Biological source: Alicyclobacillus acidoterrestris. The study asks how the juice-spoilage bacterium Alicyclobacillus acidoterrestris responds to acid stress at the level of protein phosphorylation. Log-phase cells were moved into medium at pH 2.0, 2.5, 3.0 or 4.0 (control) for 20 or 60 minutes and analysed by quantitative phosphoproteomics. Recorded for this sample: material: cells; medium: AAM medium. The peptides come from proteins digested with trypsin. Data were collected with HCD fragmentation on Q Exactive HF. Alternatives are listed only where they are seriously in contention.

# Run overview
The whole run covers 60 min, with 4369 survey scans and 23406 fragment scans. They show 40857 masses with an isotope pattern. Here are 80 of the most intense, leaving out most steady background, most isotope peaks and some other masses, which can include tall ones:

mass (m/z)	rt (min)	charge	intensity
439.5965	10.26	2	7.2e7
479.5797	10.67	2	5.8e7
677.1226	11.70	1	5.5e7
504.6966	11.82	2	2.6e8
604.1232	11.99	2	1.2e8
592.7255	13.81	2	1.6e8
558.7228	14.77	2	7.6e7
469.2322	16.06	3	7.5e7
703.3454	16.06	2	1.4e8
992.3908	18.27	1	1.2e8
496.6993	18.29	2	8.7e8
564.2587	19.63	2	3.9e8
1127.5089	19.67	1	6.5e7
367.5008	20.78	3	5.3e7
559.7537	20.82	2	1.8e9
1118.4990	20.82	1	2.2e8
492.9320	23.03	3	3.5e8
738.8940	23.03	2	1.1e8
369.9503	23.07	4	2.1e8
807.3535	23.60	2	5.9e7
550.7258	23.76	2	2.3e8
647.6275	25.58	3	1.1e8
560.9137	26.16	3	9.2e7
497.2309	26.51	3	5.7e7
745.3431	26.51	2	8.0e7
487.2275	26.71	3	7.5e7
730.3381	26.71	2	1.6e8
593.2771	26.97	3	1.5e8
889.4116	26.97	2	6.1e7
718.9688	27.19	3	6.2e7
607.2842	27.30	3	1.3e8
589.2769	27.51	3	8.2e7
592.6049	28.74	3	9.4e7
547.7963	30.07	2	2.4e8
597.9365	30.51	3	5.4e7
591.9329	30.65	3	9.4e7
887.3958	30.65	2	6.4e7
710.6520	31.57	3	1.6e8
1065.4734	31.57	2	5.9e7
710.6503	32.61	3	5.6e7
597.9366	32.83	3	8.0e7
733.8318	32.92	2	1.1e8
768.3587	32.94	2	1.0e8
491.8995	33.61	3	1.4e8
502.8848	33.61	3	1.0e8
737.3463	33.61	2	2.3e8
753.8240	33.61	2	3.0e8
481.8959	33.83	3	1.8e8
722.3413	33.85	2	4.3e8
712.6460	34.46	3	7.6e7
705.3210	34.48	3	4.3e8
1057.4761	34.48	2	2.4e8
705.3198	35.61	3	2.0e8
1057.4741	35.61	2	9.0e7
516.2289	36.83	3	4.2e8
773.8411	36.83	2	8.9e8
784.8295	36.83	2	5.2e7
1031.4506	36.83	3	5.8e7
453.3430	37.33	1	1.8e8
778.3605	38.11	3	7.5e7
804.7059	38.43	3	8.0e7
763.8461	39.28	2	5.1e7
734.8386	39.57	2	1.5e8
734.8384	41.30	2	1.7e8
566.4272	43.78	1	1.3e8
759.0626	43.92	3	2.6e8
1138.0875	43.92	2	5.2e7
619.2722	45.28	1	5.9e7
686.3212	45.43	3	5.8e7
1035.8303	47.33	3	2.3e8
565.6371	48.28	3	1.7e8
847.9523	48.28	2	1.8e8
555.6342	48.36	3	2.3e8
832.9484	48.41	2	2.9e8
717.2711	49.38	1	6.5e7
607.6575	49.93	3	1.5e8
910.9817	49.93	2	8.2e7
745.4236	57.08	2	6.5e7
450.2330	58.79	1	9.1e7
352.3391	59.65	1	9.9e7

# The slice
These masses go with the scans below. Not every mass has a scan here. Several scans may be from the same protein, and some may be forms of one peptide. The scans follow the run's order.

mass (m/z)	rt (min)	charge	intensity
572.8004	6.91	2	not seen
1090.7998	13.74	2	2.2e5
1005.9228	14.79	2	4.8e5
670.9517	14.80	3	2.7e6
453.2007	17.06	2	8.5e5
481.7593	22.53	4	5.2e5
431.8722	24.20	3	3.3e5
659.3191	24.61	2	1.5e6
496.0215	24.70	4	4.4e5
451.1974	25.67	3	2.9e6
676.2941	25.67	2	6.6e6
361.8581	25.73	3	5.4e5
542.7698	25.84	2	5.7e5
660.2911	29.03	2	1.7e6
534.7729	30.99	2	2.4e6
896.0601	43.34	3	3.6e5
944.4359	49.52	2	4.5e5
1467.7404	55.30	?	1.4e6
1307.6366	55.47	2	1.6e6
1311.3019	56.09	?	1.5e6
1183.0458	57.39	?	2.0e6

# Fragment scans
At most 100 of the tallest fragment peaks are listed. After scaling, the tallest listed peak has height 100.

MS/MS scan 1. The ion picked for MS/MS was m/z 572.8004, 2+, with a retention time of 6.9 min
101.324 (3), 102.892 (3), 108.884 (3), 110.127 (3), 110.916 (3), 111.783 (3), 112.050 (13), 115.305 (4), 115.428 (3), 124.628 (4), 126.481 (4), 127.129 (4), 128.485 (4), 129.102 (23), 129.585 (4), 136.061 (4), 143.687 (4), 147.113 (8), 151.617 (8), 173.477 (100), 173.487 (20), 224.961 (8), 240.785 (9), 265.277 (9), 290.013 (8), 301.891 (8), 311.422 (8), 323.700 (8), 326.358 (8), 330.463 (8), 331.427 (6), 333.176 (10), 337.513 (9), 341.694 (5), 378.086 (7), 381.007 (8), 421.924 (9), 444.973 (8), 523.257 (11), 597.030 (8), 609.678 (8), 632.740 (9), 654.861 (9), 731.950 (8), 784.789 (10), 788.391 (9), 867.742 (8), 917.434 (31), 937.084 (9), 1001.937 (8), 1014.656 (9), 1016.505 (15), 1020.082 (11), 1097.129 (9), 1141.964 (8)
Possible peptides:
1. KVEAQNAAGEK 90%
Protein: Small ribosomal subunit protein uS19 (rpsS, T0D873)
Matched peaks: 917.434 (y9); 129.102 (y1-H2O); 1016.505 (y10); 333.176 (y3); 788.391 (y8); 147.113 (y1)

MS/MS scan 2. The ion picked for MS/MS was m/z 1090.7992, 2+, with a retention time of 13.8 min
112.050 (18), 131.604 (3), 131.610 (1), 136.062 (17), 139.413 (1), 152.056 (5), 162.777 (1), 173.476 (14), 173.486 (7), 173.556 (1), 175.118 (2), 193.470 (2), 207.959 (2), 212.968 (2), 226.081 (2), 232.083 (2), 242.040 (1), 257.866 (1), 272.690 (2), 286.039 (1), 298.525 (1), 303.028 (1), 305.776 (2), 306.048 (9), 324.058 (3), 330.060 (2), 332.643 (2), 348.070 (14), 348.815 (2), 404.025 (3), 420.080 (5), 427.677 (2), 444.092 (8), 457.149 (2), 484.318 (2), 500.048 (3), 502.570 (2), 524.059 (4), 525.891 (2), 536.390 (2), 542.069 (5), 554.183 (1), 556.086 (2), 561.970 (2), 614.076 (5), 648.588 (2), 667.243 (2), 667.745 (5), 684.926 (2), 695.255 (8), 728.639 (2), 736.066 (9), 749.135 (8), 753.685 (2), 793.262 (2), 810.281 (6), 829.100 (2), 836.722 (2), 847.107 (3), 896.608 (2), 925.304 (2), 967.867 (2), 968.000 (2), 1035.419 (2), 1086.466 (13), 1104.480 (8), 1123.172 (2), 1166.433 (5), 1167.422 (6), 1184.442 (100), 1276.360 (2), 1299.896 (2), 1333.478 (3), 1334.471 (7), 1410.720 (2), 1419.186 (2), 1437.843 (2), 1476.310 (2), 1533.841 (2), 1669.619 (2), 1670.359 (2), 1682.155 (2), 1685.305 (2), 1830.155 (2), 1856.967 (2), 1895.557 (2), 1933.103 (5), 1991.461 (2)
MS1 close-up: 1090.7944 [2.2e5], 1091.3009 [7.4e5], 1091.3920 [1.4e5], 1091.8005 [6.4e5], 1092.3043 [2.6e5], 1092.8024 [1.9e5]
Possible peptides: no confident match

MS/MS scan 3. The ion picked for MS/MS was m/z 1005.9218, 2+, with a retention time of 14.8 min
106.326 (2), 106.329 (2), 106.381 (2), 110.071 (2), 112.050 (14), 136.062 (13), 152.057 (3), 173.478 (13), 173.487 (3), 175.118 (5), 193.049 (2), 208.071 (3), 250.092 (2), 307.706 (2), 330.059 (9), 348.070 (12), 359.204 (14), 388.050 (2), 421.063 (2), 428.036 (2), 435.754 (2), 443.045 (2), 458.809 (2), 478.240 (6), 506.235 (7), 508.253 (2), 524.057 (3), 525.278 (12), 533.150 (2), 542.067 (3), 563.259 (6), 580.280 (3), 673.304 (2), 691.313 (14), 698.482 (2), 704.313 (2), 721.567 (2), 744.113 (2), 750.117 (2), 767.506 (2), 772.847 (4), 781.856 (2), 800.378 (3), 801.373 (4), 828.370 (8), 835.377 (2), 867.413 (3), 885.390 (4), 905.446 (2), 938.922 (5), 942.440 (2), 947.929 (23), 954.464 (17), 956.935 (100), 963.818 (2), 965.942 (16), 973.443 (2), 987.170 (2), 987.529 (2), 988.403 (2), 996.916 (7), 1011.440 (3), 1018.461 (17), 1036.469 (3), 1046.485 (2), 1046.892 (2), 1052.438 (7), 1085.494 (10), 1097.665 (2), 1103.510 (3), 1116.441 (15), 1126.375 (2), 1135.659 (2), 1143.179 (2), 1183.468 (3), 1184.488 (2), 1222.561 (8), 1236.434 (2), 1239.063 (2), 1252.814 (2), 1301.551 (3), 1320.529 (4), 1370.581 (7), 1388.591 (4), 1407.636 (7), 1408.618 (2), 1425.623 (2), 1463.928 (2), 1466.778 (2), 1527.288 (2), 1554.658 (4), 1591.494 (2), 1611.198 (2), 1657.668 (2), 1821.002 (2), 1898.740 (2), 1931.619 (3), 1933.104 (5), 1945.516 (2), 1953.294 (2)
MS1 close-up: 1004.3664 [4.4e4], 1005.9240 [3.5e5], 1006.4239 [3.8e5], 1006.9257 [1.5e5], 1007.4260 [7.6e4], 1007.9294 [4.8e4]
Possible peptides:
1. [Gln->pyro-Glu]-QSLGHGQHGSGSGQSPS[Phospho]PSR 95%
Protein: Hornerin (HRNR, Q86YZ3, Homo sapiens), a common contaminant
Matched peaks: 956.935 (prec-H3PO4^2); 359.204 (y3); 691.313 (b7); 525.278 (y5-H3PO4); 1085.494 (y12-H3PO4); 1222.561 (y13-H3PO4); 828.370 (b8); 1370.581 (b15-H2O); 996.916 (prec-H2O^2); 1407.636 (y15-H3PO4); 506.235 (b5); 563.259 (b6); 478.240 (a5); 175.118 (y1); 1388.591 (b15); 1320.529 (y13); 885.390 (b9); 1554.658 (b17-H3PO4); 772.847 (y16-H3PO4^2); 1183.468 (y12); 1301.551 (b14); 800.378 (a8); 1011.440 (b11-H2O); 704.313 (y15-H3PO4^2); 110.071 (immonium H); 673.304 (b7-H2O)

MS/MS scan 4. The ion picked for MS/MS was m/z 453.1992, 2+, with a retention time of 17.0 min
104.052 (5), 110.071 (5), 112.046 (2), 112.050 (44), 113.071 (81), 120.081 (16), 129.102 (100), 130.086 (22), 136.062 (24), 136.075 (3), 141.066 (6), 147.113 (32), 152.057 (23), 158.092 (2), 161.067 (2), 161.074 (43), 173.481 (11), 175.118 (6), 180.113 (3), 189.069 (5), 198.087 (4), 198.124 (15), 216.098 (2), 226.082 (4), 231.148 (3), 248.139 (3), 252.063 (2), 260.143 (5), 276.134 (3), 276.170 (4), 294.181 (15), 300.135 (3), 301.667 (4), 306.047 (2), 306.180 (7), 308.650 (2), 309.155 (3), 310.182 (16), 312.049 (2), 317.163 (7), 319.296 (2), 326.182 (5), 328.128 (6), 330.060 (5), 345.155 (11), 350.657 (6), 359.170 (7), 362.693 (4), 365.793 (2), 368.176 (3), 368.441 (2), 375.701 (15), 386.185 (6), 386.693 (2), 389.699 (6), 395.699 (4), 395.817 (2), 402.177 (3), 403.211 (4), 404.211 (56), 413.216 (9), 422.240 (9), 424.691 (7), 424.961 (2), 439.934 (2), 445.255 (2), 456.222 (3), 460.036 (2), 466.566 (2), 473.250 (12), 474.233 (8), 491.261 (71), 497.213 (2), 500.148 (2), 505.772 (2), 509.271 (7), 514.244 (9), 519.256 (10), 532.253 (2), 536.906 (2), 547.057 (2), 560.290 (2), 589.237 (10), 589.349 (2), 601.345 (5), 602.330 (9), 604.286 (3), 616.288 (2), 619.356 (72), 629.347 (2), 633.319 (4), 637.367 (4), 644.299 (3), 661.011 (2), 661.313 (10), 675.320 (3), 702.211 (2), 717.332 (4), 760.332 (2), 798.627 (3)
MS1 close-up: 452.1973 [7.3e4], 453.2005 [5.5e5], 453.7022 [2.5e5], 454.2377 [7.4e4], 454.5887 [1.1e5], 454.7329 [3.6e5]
Possible peptides:
1. GMKS[Phospho]QFK 99%
Protein: Histidine--tRNA ligase (hisS, T0BKE8)
Matched peaks: 129.102 (y1-H2O); 619.356 (y5-H3PO4); 491.261 (y4-H3PO4); 404.211 (prec-H3PO4^2); 161.074 (a2); 147.113 (y1); 130.086 (y1-NH3); 120.081 (immonium F); 310.182 (y5-H3PO4^2); 375.701 (y6-H3PO4^2); 294.181 (y2); 589.237 (y4); 661.313 (b6-H3PO4); 422.240 (y3); 514.244 (b5-H3PO4); 359.170 (y5^2); 317.163 (b3); 424.691 (y6^2); 386.185 (b4-H3PO4); 350.657 (y5-NH3^2); 260.143 (internal MK); 104.052 (immonium M); 189.069 (b2); 276.170 (y2-H2O); 717.332 (y5); 248.139 (internal QF-CO); 300.135 (b3-NH3); 276.134 (internal QF)

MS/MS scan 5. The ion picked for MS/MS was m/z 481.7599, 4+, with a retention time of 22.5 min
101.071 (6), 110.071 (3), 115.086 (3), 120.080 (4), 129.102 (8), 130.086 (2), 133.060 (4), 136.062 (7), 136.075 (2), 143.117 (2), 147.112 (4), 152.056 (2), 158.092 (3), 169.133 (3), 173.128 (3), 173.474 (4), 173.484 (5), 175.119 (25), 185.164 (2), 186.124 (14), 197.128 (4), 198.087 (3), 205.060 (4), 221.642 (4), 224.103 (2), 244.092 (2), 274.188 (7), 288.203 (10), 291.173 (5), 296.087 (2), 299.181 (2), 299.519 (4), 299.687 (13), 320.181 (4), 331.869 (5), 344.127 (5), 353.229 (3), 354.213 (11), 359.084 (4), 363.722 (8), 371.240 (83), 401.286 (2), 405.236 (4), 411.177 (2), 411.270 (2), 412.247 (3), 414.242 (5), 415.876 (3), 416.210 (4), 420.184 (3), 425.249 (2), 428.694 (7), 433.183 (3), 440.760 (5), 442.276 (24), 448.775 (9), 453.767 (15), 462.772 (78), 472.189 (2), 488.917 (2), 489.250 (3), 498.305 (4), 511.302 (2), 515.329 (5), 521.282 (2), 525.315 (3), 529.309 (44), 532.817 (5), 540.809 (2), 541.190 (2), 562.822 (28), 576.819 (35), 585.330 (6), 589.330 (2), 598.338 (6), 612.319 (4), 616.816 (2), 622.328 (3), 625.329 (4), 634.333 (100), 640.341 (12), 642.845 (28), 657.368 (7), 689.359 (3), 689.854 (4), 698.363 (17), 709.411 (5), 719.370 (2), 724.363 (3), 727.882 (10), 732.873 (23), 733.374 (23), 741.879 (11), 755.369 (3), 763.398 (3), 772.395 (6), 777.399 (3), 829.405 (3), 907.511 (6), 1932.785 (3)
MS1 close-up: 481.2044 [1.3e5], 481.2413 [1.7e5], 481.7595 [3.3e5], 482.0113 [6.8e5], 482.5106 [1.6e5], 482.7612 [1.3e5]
Possible peptides:
1. AARTGLRPTPMDQSAPVR 99%
Protein: Cell division protein FtsA (ftsA, T0CG95)
Matched peaks: 634.333 (b12^2); 371.240 (y3); 462.772 (b9^2); 529.309 (y5); 576.819 (b11^2); 175.119 (y1); 442.276 (y4); 733.374 (b14-H2O^2 M+1); 732.873 (b14-H2O^2); 698.363 (b13^2); 453.767 (b9-H2O^2); 186.124 (y3^2); 640.341 (y6-NH3); 354.213 (y3-NH3); 741.879 (b14^2); 363.722 (b7^2); 657.368 (y6); 274.188 (y2); 772.395 (y7); 907.511 (b9-NH3); 101.071 (immonium Q); 344.127 (internal PMD); 709.411 (b7-NH3); 689.854 (b13-NH3^2); 625.329 (b12-H2O^2); 197.128 (internal PV); 221.642 (y4^2); 320.181 (y6-H2O^2); 755.369 (y7-NH3); 169.133 (internal PV-CO); 353.229 (y3-H2O); 689.359 (b13-H2O^2); 158.092 (y1-NH3); 412.247 (b8^2); 777.399 (b15^2); 115.086 (a2); 472.189 (internal PMDQ); 511.302 (b10^2); 244.092 (internal DQ); 299.181 (b3); 425.249 (y4-NH3)

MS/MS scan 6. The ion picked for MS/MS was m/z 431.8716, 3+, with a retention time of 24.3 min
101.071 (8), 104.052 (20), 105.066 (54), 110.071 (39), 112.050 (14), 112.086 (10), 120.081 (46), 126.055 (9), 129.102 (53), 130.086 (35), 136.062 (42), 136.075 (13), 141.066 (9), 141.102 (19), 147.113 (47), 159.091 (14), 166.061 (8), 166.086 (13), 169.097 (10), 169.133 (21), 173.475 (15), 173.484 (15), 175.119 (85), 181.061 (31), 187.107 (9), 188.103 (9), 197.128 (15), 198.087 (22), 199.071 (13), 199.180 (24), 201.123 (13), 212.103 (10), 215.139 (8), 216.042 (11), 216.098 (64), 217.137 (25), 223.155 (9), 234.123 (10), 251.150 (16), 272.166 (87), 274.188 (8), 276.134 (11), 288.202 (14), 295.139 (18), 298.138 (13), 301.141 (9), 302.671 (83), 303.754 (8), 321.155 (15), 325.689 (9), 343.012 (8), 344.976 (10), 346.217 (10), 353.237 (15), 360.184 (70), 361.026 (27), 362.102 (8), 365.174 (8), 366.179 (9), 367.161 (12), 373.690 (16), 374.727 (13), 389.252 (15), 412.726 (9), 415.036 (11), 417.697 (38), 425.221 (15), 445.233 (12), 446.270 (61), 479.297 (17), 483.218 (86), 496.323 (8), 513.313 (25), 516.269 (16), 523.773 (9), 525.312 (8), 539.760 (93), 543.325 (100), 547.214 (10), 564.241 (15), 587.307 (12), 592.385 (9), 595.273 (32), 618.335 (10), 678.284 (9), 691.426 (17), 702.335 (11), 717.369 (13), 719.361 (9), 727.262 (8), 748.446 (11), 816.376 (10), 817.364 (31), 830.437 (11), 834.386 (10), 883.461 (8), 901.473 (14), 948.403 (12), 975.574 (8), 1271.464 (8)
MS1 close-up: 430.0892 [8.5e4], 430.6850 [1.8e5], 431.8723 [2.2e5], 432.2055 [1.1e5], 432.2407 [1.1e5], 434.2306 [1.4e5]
Possible peptides:
1. SQIMDDAAMRR 99%
Protein: Bifunctional protein PyrR (pyrR, T0C5S3)
Matched peaks: 539.760 (y9^2); 483.218 (y8^2); 175.119 (y1); 302.671 (y5^2); 360.184 (y6^2); 216.098 (b2); 417.697 (y7^2); 595.273 (y10-NH3^2); 817.364 (y7-NH3); 198.087 (b2-H2O); 104.052 (immonium M); 516.269 (y4-NH3); 199.071 (b2-NH3); 948.403 (y8-NH3); 445.233 (y3-NH3); 587.307 (y5-NH3); 702.335 (y6-NH3); 112.086 (immonium R-NH3); 816.376 (y7-H2O); 834.386 (y7); 719.361 (y6); 188.103 (a2); 362.102 (internal MDD); 101.071 (immonium Q)

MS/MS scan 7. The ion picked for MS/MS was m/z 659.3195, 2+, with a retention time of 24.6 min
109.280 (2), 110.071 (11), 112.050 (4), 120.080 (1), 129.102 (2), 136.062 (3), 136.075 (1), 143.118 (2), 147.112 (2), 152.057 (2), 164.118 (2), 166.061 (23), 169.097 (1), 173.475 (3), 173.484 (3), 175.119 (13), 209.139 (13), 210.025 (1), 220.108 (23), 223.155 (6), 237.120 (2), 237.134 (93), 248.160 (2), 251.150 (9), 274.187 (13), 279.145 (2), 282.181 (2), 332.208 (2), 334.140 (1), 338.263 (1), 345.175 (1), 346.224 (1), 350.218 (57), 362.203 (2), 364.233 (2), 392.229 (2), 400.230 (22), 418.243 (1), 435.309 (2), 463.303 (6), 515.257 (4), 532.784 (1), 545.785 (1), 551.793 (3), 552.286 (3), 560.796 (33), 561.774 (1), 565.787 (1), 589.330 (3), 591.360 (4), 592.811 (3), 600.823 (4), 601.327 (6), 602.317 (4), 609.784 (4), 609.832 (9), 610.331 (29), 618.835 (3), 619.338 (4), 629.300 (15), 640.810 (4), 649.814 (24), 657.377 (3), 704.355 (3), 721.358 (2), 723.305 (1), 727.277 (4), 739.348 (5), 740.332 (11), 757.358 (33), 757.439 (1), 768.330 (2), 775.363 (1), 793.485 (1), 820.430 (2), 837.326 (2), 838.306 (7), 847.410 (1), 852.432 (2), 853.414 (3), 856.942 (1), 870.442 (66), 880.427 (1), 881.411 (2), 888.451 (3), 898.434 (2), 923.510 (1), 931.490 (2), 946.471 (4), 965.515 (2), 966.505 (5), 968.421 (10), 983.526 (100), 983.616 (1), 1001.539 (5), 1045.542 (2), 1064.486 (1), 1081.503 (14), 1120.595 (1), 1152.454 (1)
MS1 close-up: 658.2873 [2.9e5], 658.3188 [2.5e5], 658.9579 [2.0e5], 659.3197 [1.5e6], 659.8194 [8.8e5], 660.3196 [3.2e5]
Possible peptides:
1. VHLIQNDGS[Phospho]VR 99%
Protein: Large ribosomal subunit protein bL21 (rplU, T0BY32)
Matched peaks: 983.526 (y9-H3PO4); 237.134 (b2); 870.442 (y8-H3PO4); 350.218 (b3); 757.358 (y7-H3PO4); 560.796 (y10-H3PO4^2); 610.331 (prec-H3PO4^2); 400.230 (y4-H3PO4); 629.300 (y6-H3PO4); 1081.503 (y9); 209.139 (a2); 274.187 (y2); 175.119 (y1); 110.071 (immonium H); 968.421 (y8); 251.150 (internal HL); 838.306 (y7-NH3); 223.155 (internal HL-CO); 463.303 (b4); 727.277 (y6); 946.471 (b9-H3PO4); 591.360 (b5); 609.784 (y10^2); 515.257 (y5-H3PO4); 435.309 (a4); 837.326 (y7-H2O); 364.233 (internal HLI); 332.208 (b3-H2O); 820.430 (b7); 1045.542 (b10-H3PO4); 1120.595 (y10-H3PO4)

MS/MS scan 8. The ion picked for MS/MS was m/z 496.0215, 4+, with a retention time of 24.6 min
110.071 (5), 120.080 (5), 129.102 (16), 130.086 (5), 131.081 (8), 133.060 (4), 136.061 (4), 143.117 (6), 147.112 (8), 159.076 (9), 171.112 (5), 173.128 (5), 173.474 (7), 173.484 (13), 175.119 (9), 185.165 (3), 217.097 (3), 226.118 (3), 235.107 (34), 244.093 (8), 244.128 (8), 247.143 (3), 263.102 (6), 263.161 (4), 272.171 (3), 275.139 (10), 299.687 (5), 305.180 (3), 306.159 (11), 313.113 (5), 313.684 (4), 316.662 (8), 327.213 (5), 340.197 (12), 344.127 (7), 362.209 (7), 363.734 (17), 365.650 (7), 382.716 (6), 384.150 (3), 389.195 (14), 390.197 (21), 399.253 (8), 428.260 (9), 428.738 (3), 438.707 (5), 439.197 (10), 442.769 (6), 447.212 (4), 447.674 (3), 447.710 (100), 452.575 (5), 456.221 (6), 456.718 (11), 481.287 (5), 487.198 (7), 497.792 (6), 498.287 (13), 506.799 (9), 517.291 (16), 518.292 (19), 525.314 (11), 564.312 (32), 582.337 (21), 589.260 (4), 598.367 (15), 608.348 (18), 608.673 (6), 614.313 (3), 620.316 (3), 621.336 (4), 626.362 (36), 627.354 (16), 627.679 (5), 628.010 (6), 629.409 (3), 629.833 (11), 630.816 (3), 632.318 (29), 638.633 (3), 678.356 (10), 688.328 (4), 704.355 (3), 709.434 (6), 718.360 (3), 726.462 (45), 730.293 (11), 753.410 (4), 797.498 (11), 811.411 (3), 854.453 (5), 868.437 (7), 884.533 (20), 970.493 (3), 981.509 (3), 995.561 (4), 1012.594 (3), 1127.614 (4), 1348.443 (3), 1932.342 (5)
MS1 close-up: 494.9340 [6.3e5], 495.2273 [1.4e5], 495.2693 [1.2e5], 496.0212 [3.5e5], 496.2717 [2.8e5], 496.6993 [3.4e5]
Possible peptides:
1. TGLRPTPMDQSAPVRQVK 99%
Protein: Cell division protein FtsA (ftsA, T0CG95)
Matched peaks: 726.462 (y6); 626.362 (b6); 564.312 (y10^2); 884.533 (y8); 363.734 (y6^2); 129.102 (y1-H2O); 598.367 (a6); 498.287 (y9-NH3^2); 629.833 (y11^2); 797.498 (y7); 525.314 (b5); 678.356 (y12^2); 428.260 (b4); 159.076 (b2); 506.799 (y9^2); 147.112 (y1); 399.253 (y7^2); 131.081 (a2); 344.127 (internal PMD); 362.209 (b7^2); 497.792 (y9-H2O^2); 442.769 (y8^2); 709.434 (y6-NH3); 130.086 (y1-NH3); 452.575 (y12^3); 854.453 (b8); 327.213 (internal GLR); 481.287 (internal PVRQ); 1127.614 (y10); 995.561 (y9-NH3); 263.161 (b5^2); 313.684 (b6^2); 629.409 (y5); 1012.594 (y9)

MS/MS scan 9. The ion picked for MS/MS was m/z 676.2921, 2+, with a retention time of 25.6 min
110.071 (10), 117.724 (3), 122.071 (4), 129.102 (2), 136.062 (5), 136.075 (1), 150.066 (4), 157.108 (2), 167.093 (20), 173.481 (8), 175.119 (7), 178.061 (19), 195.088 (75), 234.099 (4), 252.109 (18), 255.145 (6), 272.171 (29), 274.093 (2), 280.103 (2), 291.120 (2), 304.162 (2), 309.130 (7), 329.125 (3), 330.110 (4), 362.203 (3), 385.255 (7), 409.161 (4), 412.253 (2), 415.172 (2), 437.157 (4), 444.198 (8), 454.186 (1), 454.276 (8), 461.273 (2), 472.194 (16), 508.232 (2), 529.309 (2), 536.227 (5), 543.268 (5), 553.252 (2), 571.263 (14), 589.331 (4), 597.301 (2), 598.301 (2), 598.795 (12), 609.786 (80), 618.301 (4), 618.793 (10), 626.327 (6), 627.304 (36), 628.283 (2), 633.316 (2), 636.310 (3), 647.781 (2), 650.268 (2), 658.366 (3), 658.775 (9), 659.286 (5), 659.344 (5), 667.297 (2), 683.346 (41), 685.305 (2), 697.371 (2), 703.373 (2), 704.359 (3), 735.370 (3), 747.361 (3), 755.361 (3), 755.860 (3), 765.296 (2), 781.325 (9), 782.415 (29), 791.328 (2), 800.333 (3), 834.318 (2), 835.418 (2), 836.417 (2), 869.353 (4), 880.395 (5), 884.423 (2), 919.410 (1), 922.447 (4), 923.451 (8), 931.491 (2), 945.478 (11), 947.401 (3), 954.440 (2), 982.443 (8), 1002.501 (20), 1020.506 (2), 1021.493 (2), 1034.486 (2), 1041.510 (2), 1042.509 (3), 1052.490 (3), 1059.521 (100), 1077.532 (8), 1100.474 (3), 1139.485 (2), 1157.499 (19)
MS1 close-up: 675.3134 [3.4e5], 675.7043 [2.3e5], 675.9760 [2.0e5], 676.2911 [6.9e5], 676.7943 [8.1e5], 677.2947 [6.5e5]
Possible peptides:
1. GHGGYVGGDS[Phospho]IPR 99%
Protein: 1,4-dihydroxy-2-naphthoyl-CoA synthase (menB, T0C8I5)
Matched peaks: 1059.521 (y11-H3PO4); 195.088 (b2); 683.346 (y7-H3PO4); 627.304 (prec-H3PO4^2); 272.171 (y2); 782.415 (y8-H3PO4); 167.093 (a2); 1002.501 (y10-H3PO4); 1157.499 (y11); 252.109 (b3); 472.194 (b5); 571.263 (b6); 598.795 (y12-H3PO4^2); 945.478 (y9-H3PO4); 110.071 (immonium H); 781.325 (y7); 454.276 (y4-H3PO4); 982.443 (b11-H3PO4); 444.198 (a5); 309.130 (b4); 175.119 (y1); 385.255 (y3); 255.145 (y2-NH3); 626.327 (y6-H3PO4); 543.268 (a6); 880.395 (y8); 234.099 (b3-H2O); 869.353 (b10-H3PO4); 1100.474 (y10); 800.333 (b9); 553.252 (b6-H2O); 291.120 (b4-H2O); 628.283 (b7); 1139.485 (y11-H2O); 157.108 (y1-H2O); 415.172 (internal HGGY); 647.781 (y12^2); 685.305 (b8); 454.186 (b5-H2O); 136.075 (immonium Y)

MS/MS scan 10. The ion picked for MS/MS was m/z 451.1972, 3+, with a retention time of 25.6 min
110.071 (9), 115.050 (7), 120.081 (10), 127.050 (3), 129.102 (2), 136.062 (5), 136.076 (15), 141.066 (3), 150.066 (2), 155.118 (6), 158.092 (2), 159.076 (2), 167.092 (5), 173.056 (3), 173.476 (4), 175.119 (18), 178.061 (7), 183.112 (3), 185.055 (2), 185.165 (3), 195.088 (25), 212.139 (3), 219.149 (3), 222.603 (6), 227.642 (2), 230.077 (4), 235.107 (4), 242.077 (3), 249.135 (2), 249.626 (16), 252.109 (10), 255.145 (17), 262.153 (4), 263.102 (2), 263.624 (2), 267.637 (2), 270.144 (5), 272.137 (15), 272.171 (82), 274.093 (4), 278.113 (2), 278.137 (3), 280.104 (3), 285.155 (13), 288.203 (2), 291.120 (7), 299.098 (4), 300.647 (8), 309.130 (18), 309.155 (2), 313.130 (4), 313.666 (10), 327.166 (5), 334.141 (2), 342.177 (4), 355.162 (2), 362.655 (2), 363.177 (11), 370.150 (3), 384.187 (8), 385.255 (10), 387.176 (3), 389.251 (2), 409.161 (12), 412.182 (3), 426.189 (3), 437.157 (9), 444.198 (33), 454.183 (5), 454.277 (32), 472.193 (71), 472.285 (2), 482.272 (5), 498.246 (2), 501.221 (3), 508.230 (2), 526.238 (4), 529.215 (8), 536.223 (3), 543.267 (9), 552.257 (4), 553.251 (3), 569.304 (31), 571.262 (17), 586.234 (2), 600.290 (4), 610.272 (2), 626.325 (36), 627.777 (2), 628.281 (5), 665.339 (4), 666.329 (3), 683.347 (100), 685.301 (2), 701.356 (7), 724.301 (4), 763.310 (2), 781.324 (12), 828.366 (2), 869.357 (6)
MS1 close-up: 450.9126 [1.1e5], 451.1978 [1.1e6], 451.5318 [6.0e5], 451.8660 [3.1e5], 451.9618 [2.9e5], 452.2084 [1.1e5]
The same neutral mass as scan 9, at another charge and at about the same time. Recurring here: scan 9's b5, b6, b7, b8, y1, y2, y3 and y7.
Possible peptides:
1. GHGGYVGGDS[Phospho]IPR 99%
Protein: 1,4-dihydroxy-2-naphthoyl-CoA synthase (menB, T0C8I5)
Matched peaks: 683.347 (y7-H3PO4); 272.171 (y2); 472.193 (b5); 626.325 (y6-H3PO4); 444.198 (a5); 454.277 (y4-H3PO4); 569.304 (y5-H3PO4); 195.088 (b2); 309.130 (b4); 175.119 (y1); 255.145 (y2-NH3); 571.262 (b6); 136.076 (immonium Y); 285.155 (y5-H3PO4^2); 781.324 (y7); 385.255 (y3); 252.109 (b3); 313.666 (y6-H3PO4^2); 543.267 (a6); 110.071 (immonium H); 115.050 (internal GG); 291.120 (b4-H2O); 869.357 (b10-H3PO4); 167.092 (a2); 628.281 (b7); 454.183 (b5-H2O); 342.177 (y7-H3PO4^2); 600.290 (a7); 724.301 (y6); 230.077 (internal GGD); 552.257 (y4); 553.251 (b6-H2O); 173.056 (internal GD); 685.301 (b8); 334.141 (y5^2); 227.642 (y4-H3PO4^2); 158.092 (y1-NH3); 362.655 (y6^2); 610.272 (b7-H2O); 278.113 (internal GGY); 763.310 (y7-H2O)

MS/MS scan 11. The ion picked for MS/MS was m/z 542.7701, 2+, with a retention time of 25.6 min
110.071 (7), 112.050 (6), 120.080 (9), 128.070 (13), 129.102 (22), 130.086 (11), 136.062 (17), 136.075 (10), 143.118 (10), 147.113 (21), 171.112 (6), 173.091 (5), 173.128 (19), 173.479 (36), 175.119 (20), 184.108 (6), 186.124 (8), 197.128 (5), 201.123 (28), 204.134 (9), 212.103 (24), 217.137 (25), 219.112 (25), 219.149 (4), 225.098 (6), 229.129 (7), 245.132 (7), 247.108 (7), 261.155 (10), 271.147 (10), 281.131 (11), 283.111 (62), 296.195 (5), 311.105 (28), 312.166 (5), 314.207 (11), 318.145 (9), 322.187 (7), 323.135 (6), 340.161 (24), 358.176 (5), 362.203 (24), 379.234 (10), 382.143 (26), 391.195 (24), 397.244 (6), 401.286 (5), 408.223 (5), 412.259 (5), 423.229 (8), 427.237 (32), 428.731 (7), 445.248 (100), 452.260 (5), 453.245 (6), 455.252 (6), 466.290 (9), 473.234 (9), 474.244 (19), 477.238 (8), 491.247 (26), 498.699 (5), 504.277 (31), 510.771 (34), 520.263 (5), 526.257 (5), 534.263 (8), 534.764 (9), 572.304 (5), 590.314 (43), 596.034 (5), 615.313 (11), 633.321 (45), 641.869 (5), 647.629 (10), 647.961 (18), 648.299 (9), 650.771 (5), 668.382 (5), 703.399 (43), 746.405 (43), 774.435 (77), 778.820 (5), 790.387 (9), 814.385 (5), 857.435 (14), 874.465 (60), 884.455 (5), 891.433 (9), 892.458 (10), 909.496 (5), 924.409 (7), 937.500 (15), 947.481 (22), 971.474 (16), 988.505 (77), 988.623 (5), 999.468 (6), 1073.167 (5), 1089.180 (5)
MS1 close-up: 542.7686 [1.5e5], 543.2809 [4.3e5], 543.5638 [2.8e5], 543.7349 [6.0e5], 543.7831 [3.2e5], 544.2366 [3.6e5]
Possible peptides:
1. M[Oxidation]YAIVETGGK 99%
Protein: Large ribosomal subunit protein bL21 (rplU, T0BY32)
Matched peaks: 774.435 (y8); 283.111 (a2); 590.314 (y6); 703.399 (y7); 510.771 (prec-CH4SO^2); 311.105 (b2); 491.247 (y5); 382.143 (b3); 362.203 (y4); 129.102 (y1-H2O); 147.113 (y1); 937.500 (y9); 130.086 (y1-NH3); 261.155 (y3); 136.075 (immonium Y); 204.134 (y2); 318.145 (b3-CH4SO); 473.234 (y5-H2O); 186.124 (y2-H2O); 247.108 (b2-CH4SO); 572.304 (y6-H2O)

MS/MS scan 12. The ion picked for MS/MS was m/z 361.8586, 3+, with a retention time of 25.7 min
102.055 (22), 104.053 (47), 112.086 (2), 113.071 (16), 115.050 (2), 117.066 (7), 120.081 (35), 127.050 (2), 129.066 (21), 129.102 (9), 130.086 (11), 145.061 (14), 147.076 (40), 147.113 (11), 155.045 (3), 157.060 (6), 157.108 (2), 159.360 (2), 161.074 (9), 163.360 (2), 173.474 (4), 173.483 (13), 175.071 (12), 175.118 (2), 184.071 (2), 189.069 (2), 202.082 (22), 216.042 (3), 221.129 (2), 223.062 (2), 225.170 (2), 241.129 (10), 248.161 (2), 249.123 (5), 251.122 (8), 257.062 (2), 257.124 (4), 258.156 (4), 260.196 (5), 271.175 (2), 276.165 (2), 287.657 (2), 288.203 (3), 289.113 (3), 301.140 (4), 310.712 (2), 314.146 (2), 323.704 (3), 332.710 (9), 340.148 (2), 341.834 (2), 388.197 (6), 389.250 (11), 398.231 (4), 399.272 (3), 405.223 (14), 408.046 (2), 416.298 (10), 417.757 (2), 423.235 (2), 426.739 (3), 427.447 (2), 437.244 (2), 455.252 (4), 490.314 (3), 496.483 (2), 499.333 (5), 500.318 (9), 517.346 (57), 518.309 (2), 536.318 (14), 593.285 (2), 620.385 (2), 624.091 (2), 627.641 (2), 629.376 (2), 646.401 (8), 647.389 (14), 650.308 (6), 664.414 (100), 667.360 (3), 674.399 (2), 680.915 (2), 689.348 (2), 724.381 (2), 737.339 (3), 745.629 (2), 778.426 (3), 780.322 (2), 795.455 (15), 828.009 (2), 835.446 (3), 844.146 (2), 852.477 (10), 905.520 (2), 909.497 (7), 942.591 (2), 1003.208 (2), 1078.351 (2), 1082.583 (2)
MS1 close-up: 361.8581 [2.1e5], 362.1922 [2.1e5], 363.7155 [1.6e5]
Possible peptides:
1. SSGGMFTRIK 99%
Protein: Cell division protein FtsA (ftsA, T0CG95)
Matched peaks: 664.414 (y5); 517.346 (y4); 104.053 (immonium M); 147.076 (a2); 120.081 (immonium F); 202.082 (internal SGG); 795.455 (y6); 647.389 (y5-NH3); 405.223 (internal FTR); 145.061 (internal SG); 175.071 (b2); 147.113 (y1); 130.086 (y1-NH3); 852.477 (y7); 416.298 (y3); 332.710 (y5^2); 129.102 (y1-H2O); 161.074 (internal GM-CO); 500.318 (y4-NH3); 646.401 (y5-H2O); 117.066 (internal SG-CO); 909.497 (y8); 157.060 (b2-H2O); 249.123 (internal FT); 499.333 (y4-H2O); 260.196 (y2); 455.252 (y8^2); 258.156 (internal TR); 398.231 (y6^2); 399.272 (y3-NH3); 778.426 (y6-NH3); 323.704 (y5-H2O^2); 835.446 (y7-NH3); 426.739 (y7^2); 289.113 (b4); 518.309 (internal FTRI); 189.069 (internal GM); 115.050 (internal GG); 184.071 (internal SGG-H2O); 127.050 (internal SG-H2O); 221.129 (internal FT-CO); 112.086 (immonium R-NH3)

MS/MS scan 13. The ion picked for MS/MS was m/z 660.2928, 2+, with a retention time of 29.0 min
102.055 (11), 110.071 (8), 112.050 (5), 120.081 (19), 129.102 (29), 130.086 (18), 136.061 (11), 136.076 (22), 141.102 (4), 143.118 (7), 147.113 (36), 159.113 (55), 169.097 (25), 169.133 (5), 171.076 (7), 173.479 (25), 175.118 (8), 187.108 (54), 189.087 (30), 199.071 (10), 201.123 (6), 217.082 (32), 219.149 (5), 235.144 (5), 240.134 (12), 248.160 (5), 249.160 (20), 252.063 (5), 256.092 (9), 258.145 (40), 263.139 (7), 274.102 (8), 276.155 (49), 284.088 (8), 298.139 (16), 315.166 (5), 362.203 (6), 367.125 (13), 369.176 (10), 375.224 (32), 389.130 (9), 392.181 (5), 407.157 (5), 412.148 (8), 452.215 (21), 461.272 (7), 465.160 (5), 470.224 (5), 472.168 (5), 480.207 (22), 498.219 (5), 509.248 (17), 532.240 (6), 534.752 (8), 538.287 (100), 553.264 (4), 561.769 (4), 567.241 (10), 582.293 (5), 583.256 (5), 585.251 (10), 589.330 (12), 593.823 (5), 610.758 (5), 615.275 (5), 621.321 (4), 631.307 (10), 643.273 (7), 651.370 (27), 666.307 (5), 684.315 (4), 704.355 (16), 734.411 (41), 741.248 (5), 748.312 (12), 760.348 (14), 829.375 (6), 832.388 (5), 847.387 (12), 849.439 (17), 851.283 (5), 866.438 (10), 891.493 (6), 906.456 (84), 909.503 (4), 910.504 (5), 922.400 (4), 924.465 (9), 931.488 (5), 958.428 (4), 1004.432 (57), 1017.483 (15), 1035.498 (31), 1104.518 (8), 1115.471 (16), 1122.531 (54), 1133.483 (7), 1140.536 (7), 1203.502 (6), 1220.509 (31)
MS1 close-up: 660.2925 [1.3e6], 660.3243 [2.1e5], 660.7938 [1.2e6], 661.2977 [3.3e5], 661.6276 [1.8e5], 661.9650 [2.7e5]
Possible peptides:
1. VSEGDT[Phospho]IYVEK 99%
Protein: Large ribosomal subunit protein bL21 (rplU, T0BY32)
Matched peaks: 538.287 (y4); 906.456 (y8-H3PO4); 1004.432 (y8); 159.113 (a2); 1122.531 (y10-H3PO4); 187.108 (b2); 276.155 (y2); 734.411 (y6-H3PO4); 258.145 (y2-H2O); 147.113 (y1); 375.224 (y3); 217.082 (internal SE); 1035.498 (y9-H3PO4); 1220.509 (y10); 189.087 (internal SE-CO); 129.102 (y1-H2O); 651.370 (y5); 169.097 (b2-H2O); 136.076 (immonium Y); 130.086 (y1-NH3); 849.439 (y7-H3PO4); 298.139 (b3-H2O); 1115.471 (y9-H2O); 847.387 (b8-H3PO4); 102.055 (immonium E); 567.241 (y9^2); 199.071 (internal SE-H2O); 256.092 (internal SEG-H2O); 389.130 (internal SEGD); 274.102 (internal SEG); 1133.483 (y9); 263.139 (internal YV); 392.181 (internal YVE); 235.144 (internal YV-CO); 832.388 (y6); 610.758 (y10^2); 684.315 (b7-H3PO4); 561.769 (y10-H3PO4^2)

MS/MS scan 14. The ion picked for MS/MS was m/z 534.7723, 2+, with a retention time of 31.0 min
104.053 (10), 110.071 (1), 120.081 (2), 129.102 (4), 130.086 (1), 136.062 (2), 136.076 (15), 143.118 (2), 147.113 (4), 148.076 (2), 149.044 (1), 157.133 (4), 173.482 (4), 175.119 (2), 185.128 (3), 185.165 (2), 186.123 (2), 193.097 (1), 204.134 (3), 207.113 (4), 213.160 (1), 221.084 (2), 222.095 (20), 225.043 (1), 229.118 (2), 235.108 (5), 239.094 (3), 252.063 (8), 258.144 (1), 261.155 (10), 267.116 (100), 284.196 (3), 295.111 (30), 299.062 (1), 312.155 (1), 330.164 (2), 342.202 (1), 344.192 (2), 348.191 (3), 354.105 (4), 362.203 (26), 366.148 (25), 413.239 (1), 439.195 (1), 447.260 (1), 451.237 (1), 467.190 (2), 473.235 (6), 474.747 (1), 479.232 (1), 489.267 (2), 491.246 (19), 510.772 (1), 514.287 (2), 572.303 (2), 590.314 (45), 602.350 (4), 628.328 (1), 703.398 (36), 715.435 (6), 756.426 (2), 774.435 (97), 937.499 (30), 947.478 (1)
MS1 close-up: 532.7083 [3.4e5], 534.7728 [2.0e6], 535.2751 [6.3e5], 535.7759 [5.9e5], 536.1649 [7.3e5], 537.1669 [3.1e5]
Against scan 11, this peptide measures about 16.00 Da lighter. Recurring here: that scan's y2, y3, y4, y5, y6, y7, y8 and y9. Moved by the same mass: that scan's b2 to 295.111, b3 to 366.148.
Possible peptides:
1. MYAIVETGGK 99%
Protein: Large ribosomal subunit protein bL21 (rplU, T0BY32)
Matched peaks: 267.116 (a2); 774.435 (y8); 590.314 (y6); 703.398 (y7); 937.499 (y9); 295.111 (b2); 362.203 (y4); 366.148 (b3); 491.246 (y5); 136.076 (immonium Y); 261.155 (y3); 104.053 (immonium M); 473.235 (y5-H2O); 235.108 (internal YA); 129.102 (y1-H2O); 157.133 (internal AI-CO); 207.113 (internal YA-CO); 147.113 (y1); 204.134 (y2); 185.128 (internal AI); 284.196 (internal AIV); 348.191 (internal YAI); 756.426 (y8-H2O); 572.303 (y6-H2O); 186.123 (y2-H2O); 185.165 (internal IV-CO); 229.118 (internal VE); 330.164 (internal VET); 344.192 (y4-H2O); 451.237 (a4); 479.232 (b4); 213.160 (internal IV); 130.086 (y1-NH3); 312.155 (internal VET-H2O); 413.239 (internal AIVE); 342.202 (internal IVE); 447.260 (internal YAIV)

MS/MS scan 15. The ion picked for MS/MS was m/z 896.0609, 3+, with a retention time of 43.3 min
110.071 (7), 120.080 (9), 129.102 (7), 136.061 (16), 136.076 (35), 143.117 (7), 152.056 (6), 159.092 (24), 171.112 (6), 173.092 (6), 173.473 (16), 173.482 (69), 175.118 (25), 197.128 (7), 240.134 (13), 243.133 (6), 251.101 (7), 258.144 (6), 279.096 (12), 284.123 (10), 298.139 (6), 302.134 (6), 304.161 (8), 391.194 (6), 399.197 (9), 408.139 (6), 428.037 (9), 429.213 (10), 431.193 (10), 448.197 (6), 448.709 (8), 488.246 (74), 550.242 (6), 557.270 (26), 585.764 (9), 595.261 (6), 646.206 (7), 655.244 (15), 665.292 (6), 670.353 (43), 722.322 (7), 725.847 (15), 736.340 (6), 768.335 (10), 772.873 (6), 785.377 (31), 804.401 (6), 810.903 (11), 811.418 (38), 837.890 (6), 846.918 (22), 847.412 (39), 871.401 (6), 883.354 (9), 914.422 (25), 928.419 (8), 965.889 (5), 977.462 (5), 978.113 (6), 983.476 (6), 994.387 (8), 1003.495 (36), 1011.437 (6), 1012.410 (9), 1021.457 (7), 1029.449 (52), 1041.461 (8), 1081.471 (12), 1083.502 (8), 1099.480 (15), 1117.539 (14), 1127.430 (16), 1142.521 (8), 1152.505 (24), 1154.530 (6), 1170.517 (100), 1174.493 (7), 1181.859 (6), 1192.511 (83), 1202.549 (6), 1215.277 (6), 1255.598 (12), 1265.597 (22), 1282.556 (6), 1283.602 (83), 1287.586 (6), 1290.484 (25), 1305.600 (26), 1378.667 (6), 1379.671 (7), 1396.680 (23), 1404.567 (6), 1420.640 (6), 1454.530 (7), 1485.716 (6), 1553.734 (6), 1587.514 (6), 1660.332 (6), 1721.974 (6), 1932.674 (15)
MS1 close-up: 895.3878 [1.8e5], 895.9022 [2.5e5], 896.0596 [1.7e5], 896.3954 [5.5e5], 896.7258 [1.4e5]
Possible peptides:
1. EATFVADHGGGGAIIYDEDLS[Phospho]PSER 99%
Protein: Ribonuclease R (rnr, T0BWH4)
Matched peaks: 1170.517 (b13); 1283.602 (b14); 1192.511 (y10-H3PO4); 488.246 (y4); 1029.449 (y9-H3PO4); 670.353 (y6-H3PO4); 136.076 (immonium Y); 785.377 (y7-H3PO4); 557.270 (y5-H3PO4); 1305.600 (y11-H3PO4); 914.422 (y8-H3PO4); 1290.484 (y10); 175.118 (y1); 1152.505 (b13-H2O); 1396.680 (b15); 1265.597 (b14-H2O); 1127.430 (y9); 1099.480 (b12); 655.244 (y5); 1255.598 (a14); 1081.471 (b12-H2O); 279.096 (internal YD); 431.193 (b4-H2O); 284.123 (b3-H2O); 768.335 (y6); 1012.410 (y8); 120.080 (immonium F); 883.354 (y7); 585.764 (b13^2); 994.387 (y8-H2O); 1142.521 (a13); 928.419 (b9); 304.161 (y2); 251.101 (internal YD-CO); 1379.671 (b15-H2O M+1); 110.071 (immonium H); 143.117 (internal VA-CO); 1378.667 (b15-H2O); 871.401 (b8); 550.242 (b12^2); 391.194 (y3); 837.890 (b17^2); 173.092 (a2); 302.134 (b3); 408.139 (internal YDE); 171.112 (internal VA)

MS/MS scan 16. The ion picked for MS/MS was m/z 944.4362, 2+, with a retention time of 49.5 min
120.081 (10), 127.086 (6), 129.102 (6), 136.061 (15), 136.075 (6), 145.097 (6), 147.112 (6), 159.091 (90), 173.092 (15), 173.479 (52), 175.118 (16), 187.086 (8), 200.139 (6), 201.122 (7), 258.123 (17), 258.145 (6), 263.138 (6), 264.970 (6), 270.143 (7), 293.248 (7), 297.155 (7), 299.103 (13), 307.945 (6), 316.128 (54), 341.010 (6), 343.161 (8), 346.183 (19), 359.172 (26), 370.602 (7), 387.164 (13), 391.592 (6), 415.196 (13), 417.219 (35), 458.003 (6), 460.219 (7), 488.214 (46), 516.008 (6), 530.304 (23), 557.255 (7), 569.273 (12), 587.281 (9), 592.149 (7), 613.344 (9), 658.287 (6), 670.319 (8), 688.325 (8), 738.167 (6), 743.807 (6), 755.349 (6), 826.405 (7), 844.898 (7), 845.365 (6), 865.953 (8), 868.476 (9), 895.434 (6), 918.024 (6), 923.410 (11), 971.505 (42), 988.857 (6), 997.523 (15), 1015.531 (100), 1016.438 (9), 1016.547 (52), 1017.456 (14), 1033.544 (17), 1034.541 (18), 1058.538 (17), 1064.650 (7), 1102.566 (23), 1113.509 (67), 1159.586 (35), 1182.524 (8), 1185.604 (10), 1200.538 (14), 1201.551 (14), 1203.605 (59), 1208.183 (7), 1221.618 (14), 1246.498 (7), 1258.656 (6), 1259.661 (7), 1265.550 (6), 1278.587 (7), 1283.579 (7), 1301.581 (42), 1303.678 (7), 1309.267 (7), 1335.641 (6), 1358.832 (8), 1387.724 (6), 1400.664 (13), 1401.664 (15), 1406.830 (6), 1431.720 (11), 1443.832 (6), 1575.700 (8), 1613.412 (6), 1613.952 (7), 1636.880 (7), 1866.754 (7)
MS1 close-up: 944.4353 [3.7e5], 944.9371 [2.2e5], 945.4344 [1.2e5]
Possible peptides:
1. TAWEVTSPGFTT[Phospho]IAGGGR 85%
2. TAWEVTSPGFT[Phospho]TIAGGGR 15%
Localization is not certain.
Protein: Histidine--tRNA ligase (hisS, T0BKE8)
Matched peaks (best match): 1015.531 (y11-H3PO4); 159.091 (immonium W); 1113.509 (y11); 1203.605 (y13-H3PO4); 316.128 (internal WE); 488.214 (b4); 1301.581 (y13); 417.219 (y5); 359.172 (b3); 530.304 (y6); 1102.566 (y12-H3PO4); 346.183 (y4); 258.123 (internal AW); 175.118 (y1); 173.092 (b2); 1401.664 (y14 M+1); 1201.551 (y12 M+1); 1200.538 (y12); 387.164 (internal AWE); 1400.664 (y14); 415.196 (internal WEV); 569.273 (b5-H2O); 1431.720 (y15-H3PO4); 120.081 (immonium F); 613.344 (y7-H3PO4); 587.281 (b5); 1182.524 (y12-H2O); 688.325 (b6); 343.161 (internal TSPG); 670.319 (b6-H2O); 557.255 (y11^2); 1283.579 (y13-H2O); 460.219 (a4); 201.122 (internal VT); 895.434 (prec-H3PO4^2); 145.097 (a2)

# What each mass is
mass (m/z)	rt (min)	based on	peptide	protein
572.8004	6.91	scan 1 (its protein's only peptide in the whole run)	KVEAQNAAGEK	rpsS (rests on one peptide)
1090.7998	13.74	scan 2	not assigned	-
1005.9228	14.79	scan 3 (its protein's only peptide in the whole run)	[Gln->pyro-Glu]-QSLGHGQHGSGSGQSPS[Phospho]PSR	HRNR of Homo sapiens, a contaminant (rests on one peptide)
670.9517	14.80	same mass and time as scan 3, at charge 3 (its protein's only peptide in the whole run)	[Gln->pyro-Glu]-QSLGHGQHGSGSGQSPS[Phospho]PSR	HRNR of Homo sapiens, a contaminant (rests on one peptide)
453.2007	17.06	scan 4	GMKS[Phospho]QFK	hisS
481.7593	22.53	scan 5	AARTGLRPTPMDQSAPVR	ftsA
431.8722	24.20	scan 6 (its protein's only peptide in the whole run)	SQIMDDAAMRR	pyrR (rests on one peptide)
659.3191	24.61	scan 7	VHLIQNDGS[Phospho]VR	rplU
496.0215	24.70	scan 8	TGLRPTPMDQSAPVRQVK	ftsA
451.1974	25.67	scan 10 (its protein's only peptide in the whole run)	GHGGYVGGDS[Phospho]IPR	menB (rests on one peptide)
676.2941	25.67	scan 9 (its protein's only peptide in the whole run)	GHGGYVGGDS[Phospho]IPR	menB (rests on one peptide)
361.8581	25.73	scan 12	SSGGMFTRIK	ftsA
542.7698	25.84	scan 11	M[Oxidation]YAIVETGGK	rplU
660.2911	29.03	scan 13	VSEGDT[Phospho]IYVEK	rplU
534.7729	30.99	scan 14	MYAIVETGGK	rplU
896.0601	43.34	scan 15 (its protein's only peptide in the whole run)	EATFVADHGGGGAIIYDEDLS[Phospho]PSER	rnr (rests on one peptide)
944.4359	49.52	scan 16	TAWEVTSPGFTT[Phospho]IAGGGR (site uncertain)	hisS
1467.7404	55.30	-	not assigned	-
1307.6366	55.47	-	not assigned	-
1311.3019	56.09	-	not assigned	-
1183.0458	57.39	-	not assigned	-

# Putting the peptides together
- Scans 4 and 16: 2 peptides of Histidine--tRNA ligase (hisS, T0BKE8). These scans cover residues 267-284 and 363-369 of its 428 residues.
- Scans 5, 8 and 12: 3 peptides of Cell division protein FtsA (ftsA, T0CG95). These scans cover residues 372-402 of its 409 residues.
- Scans 7, 11, 13 and 14: 3 peptides of Large ribosomal subunit protein bL21 (rplU, T0BY32). These scans cover residues 1-10, 14-24 and 38-48 of its 103 residues.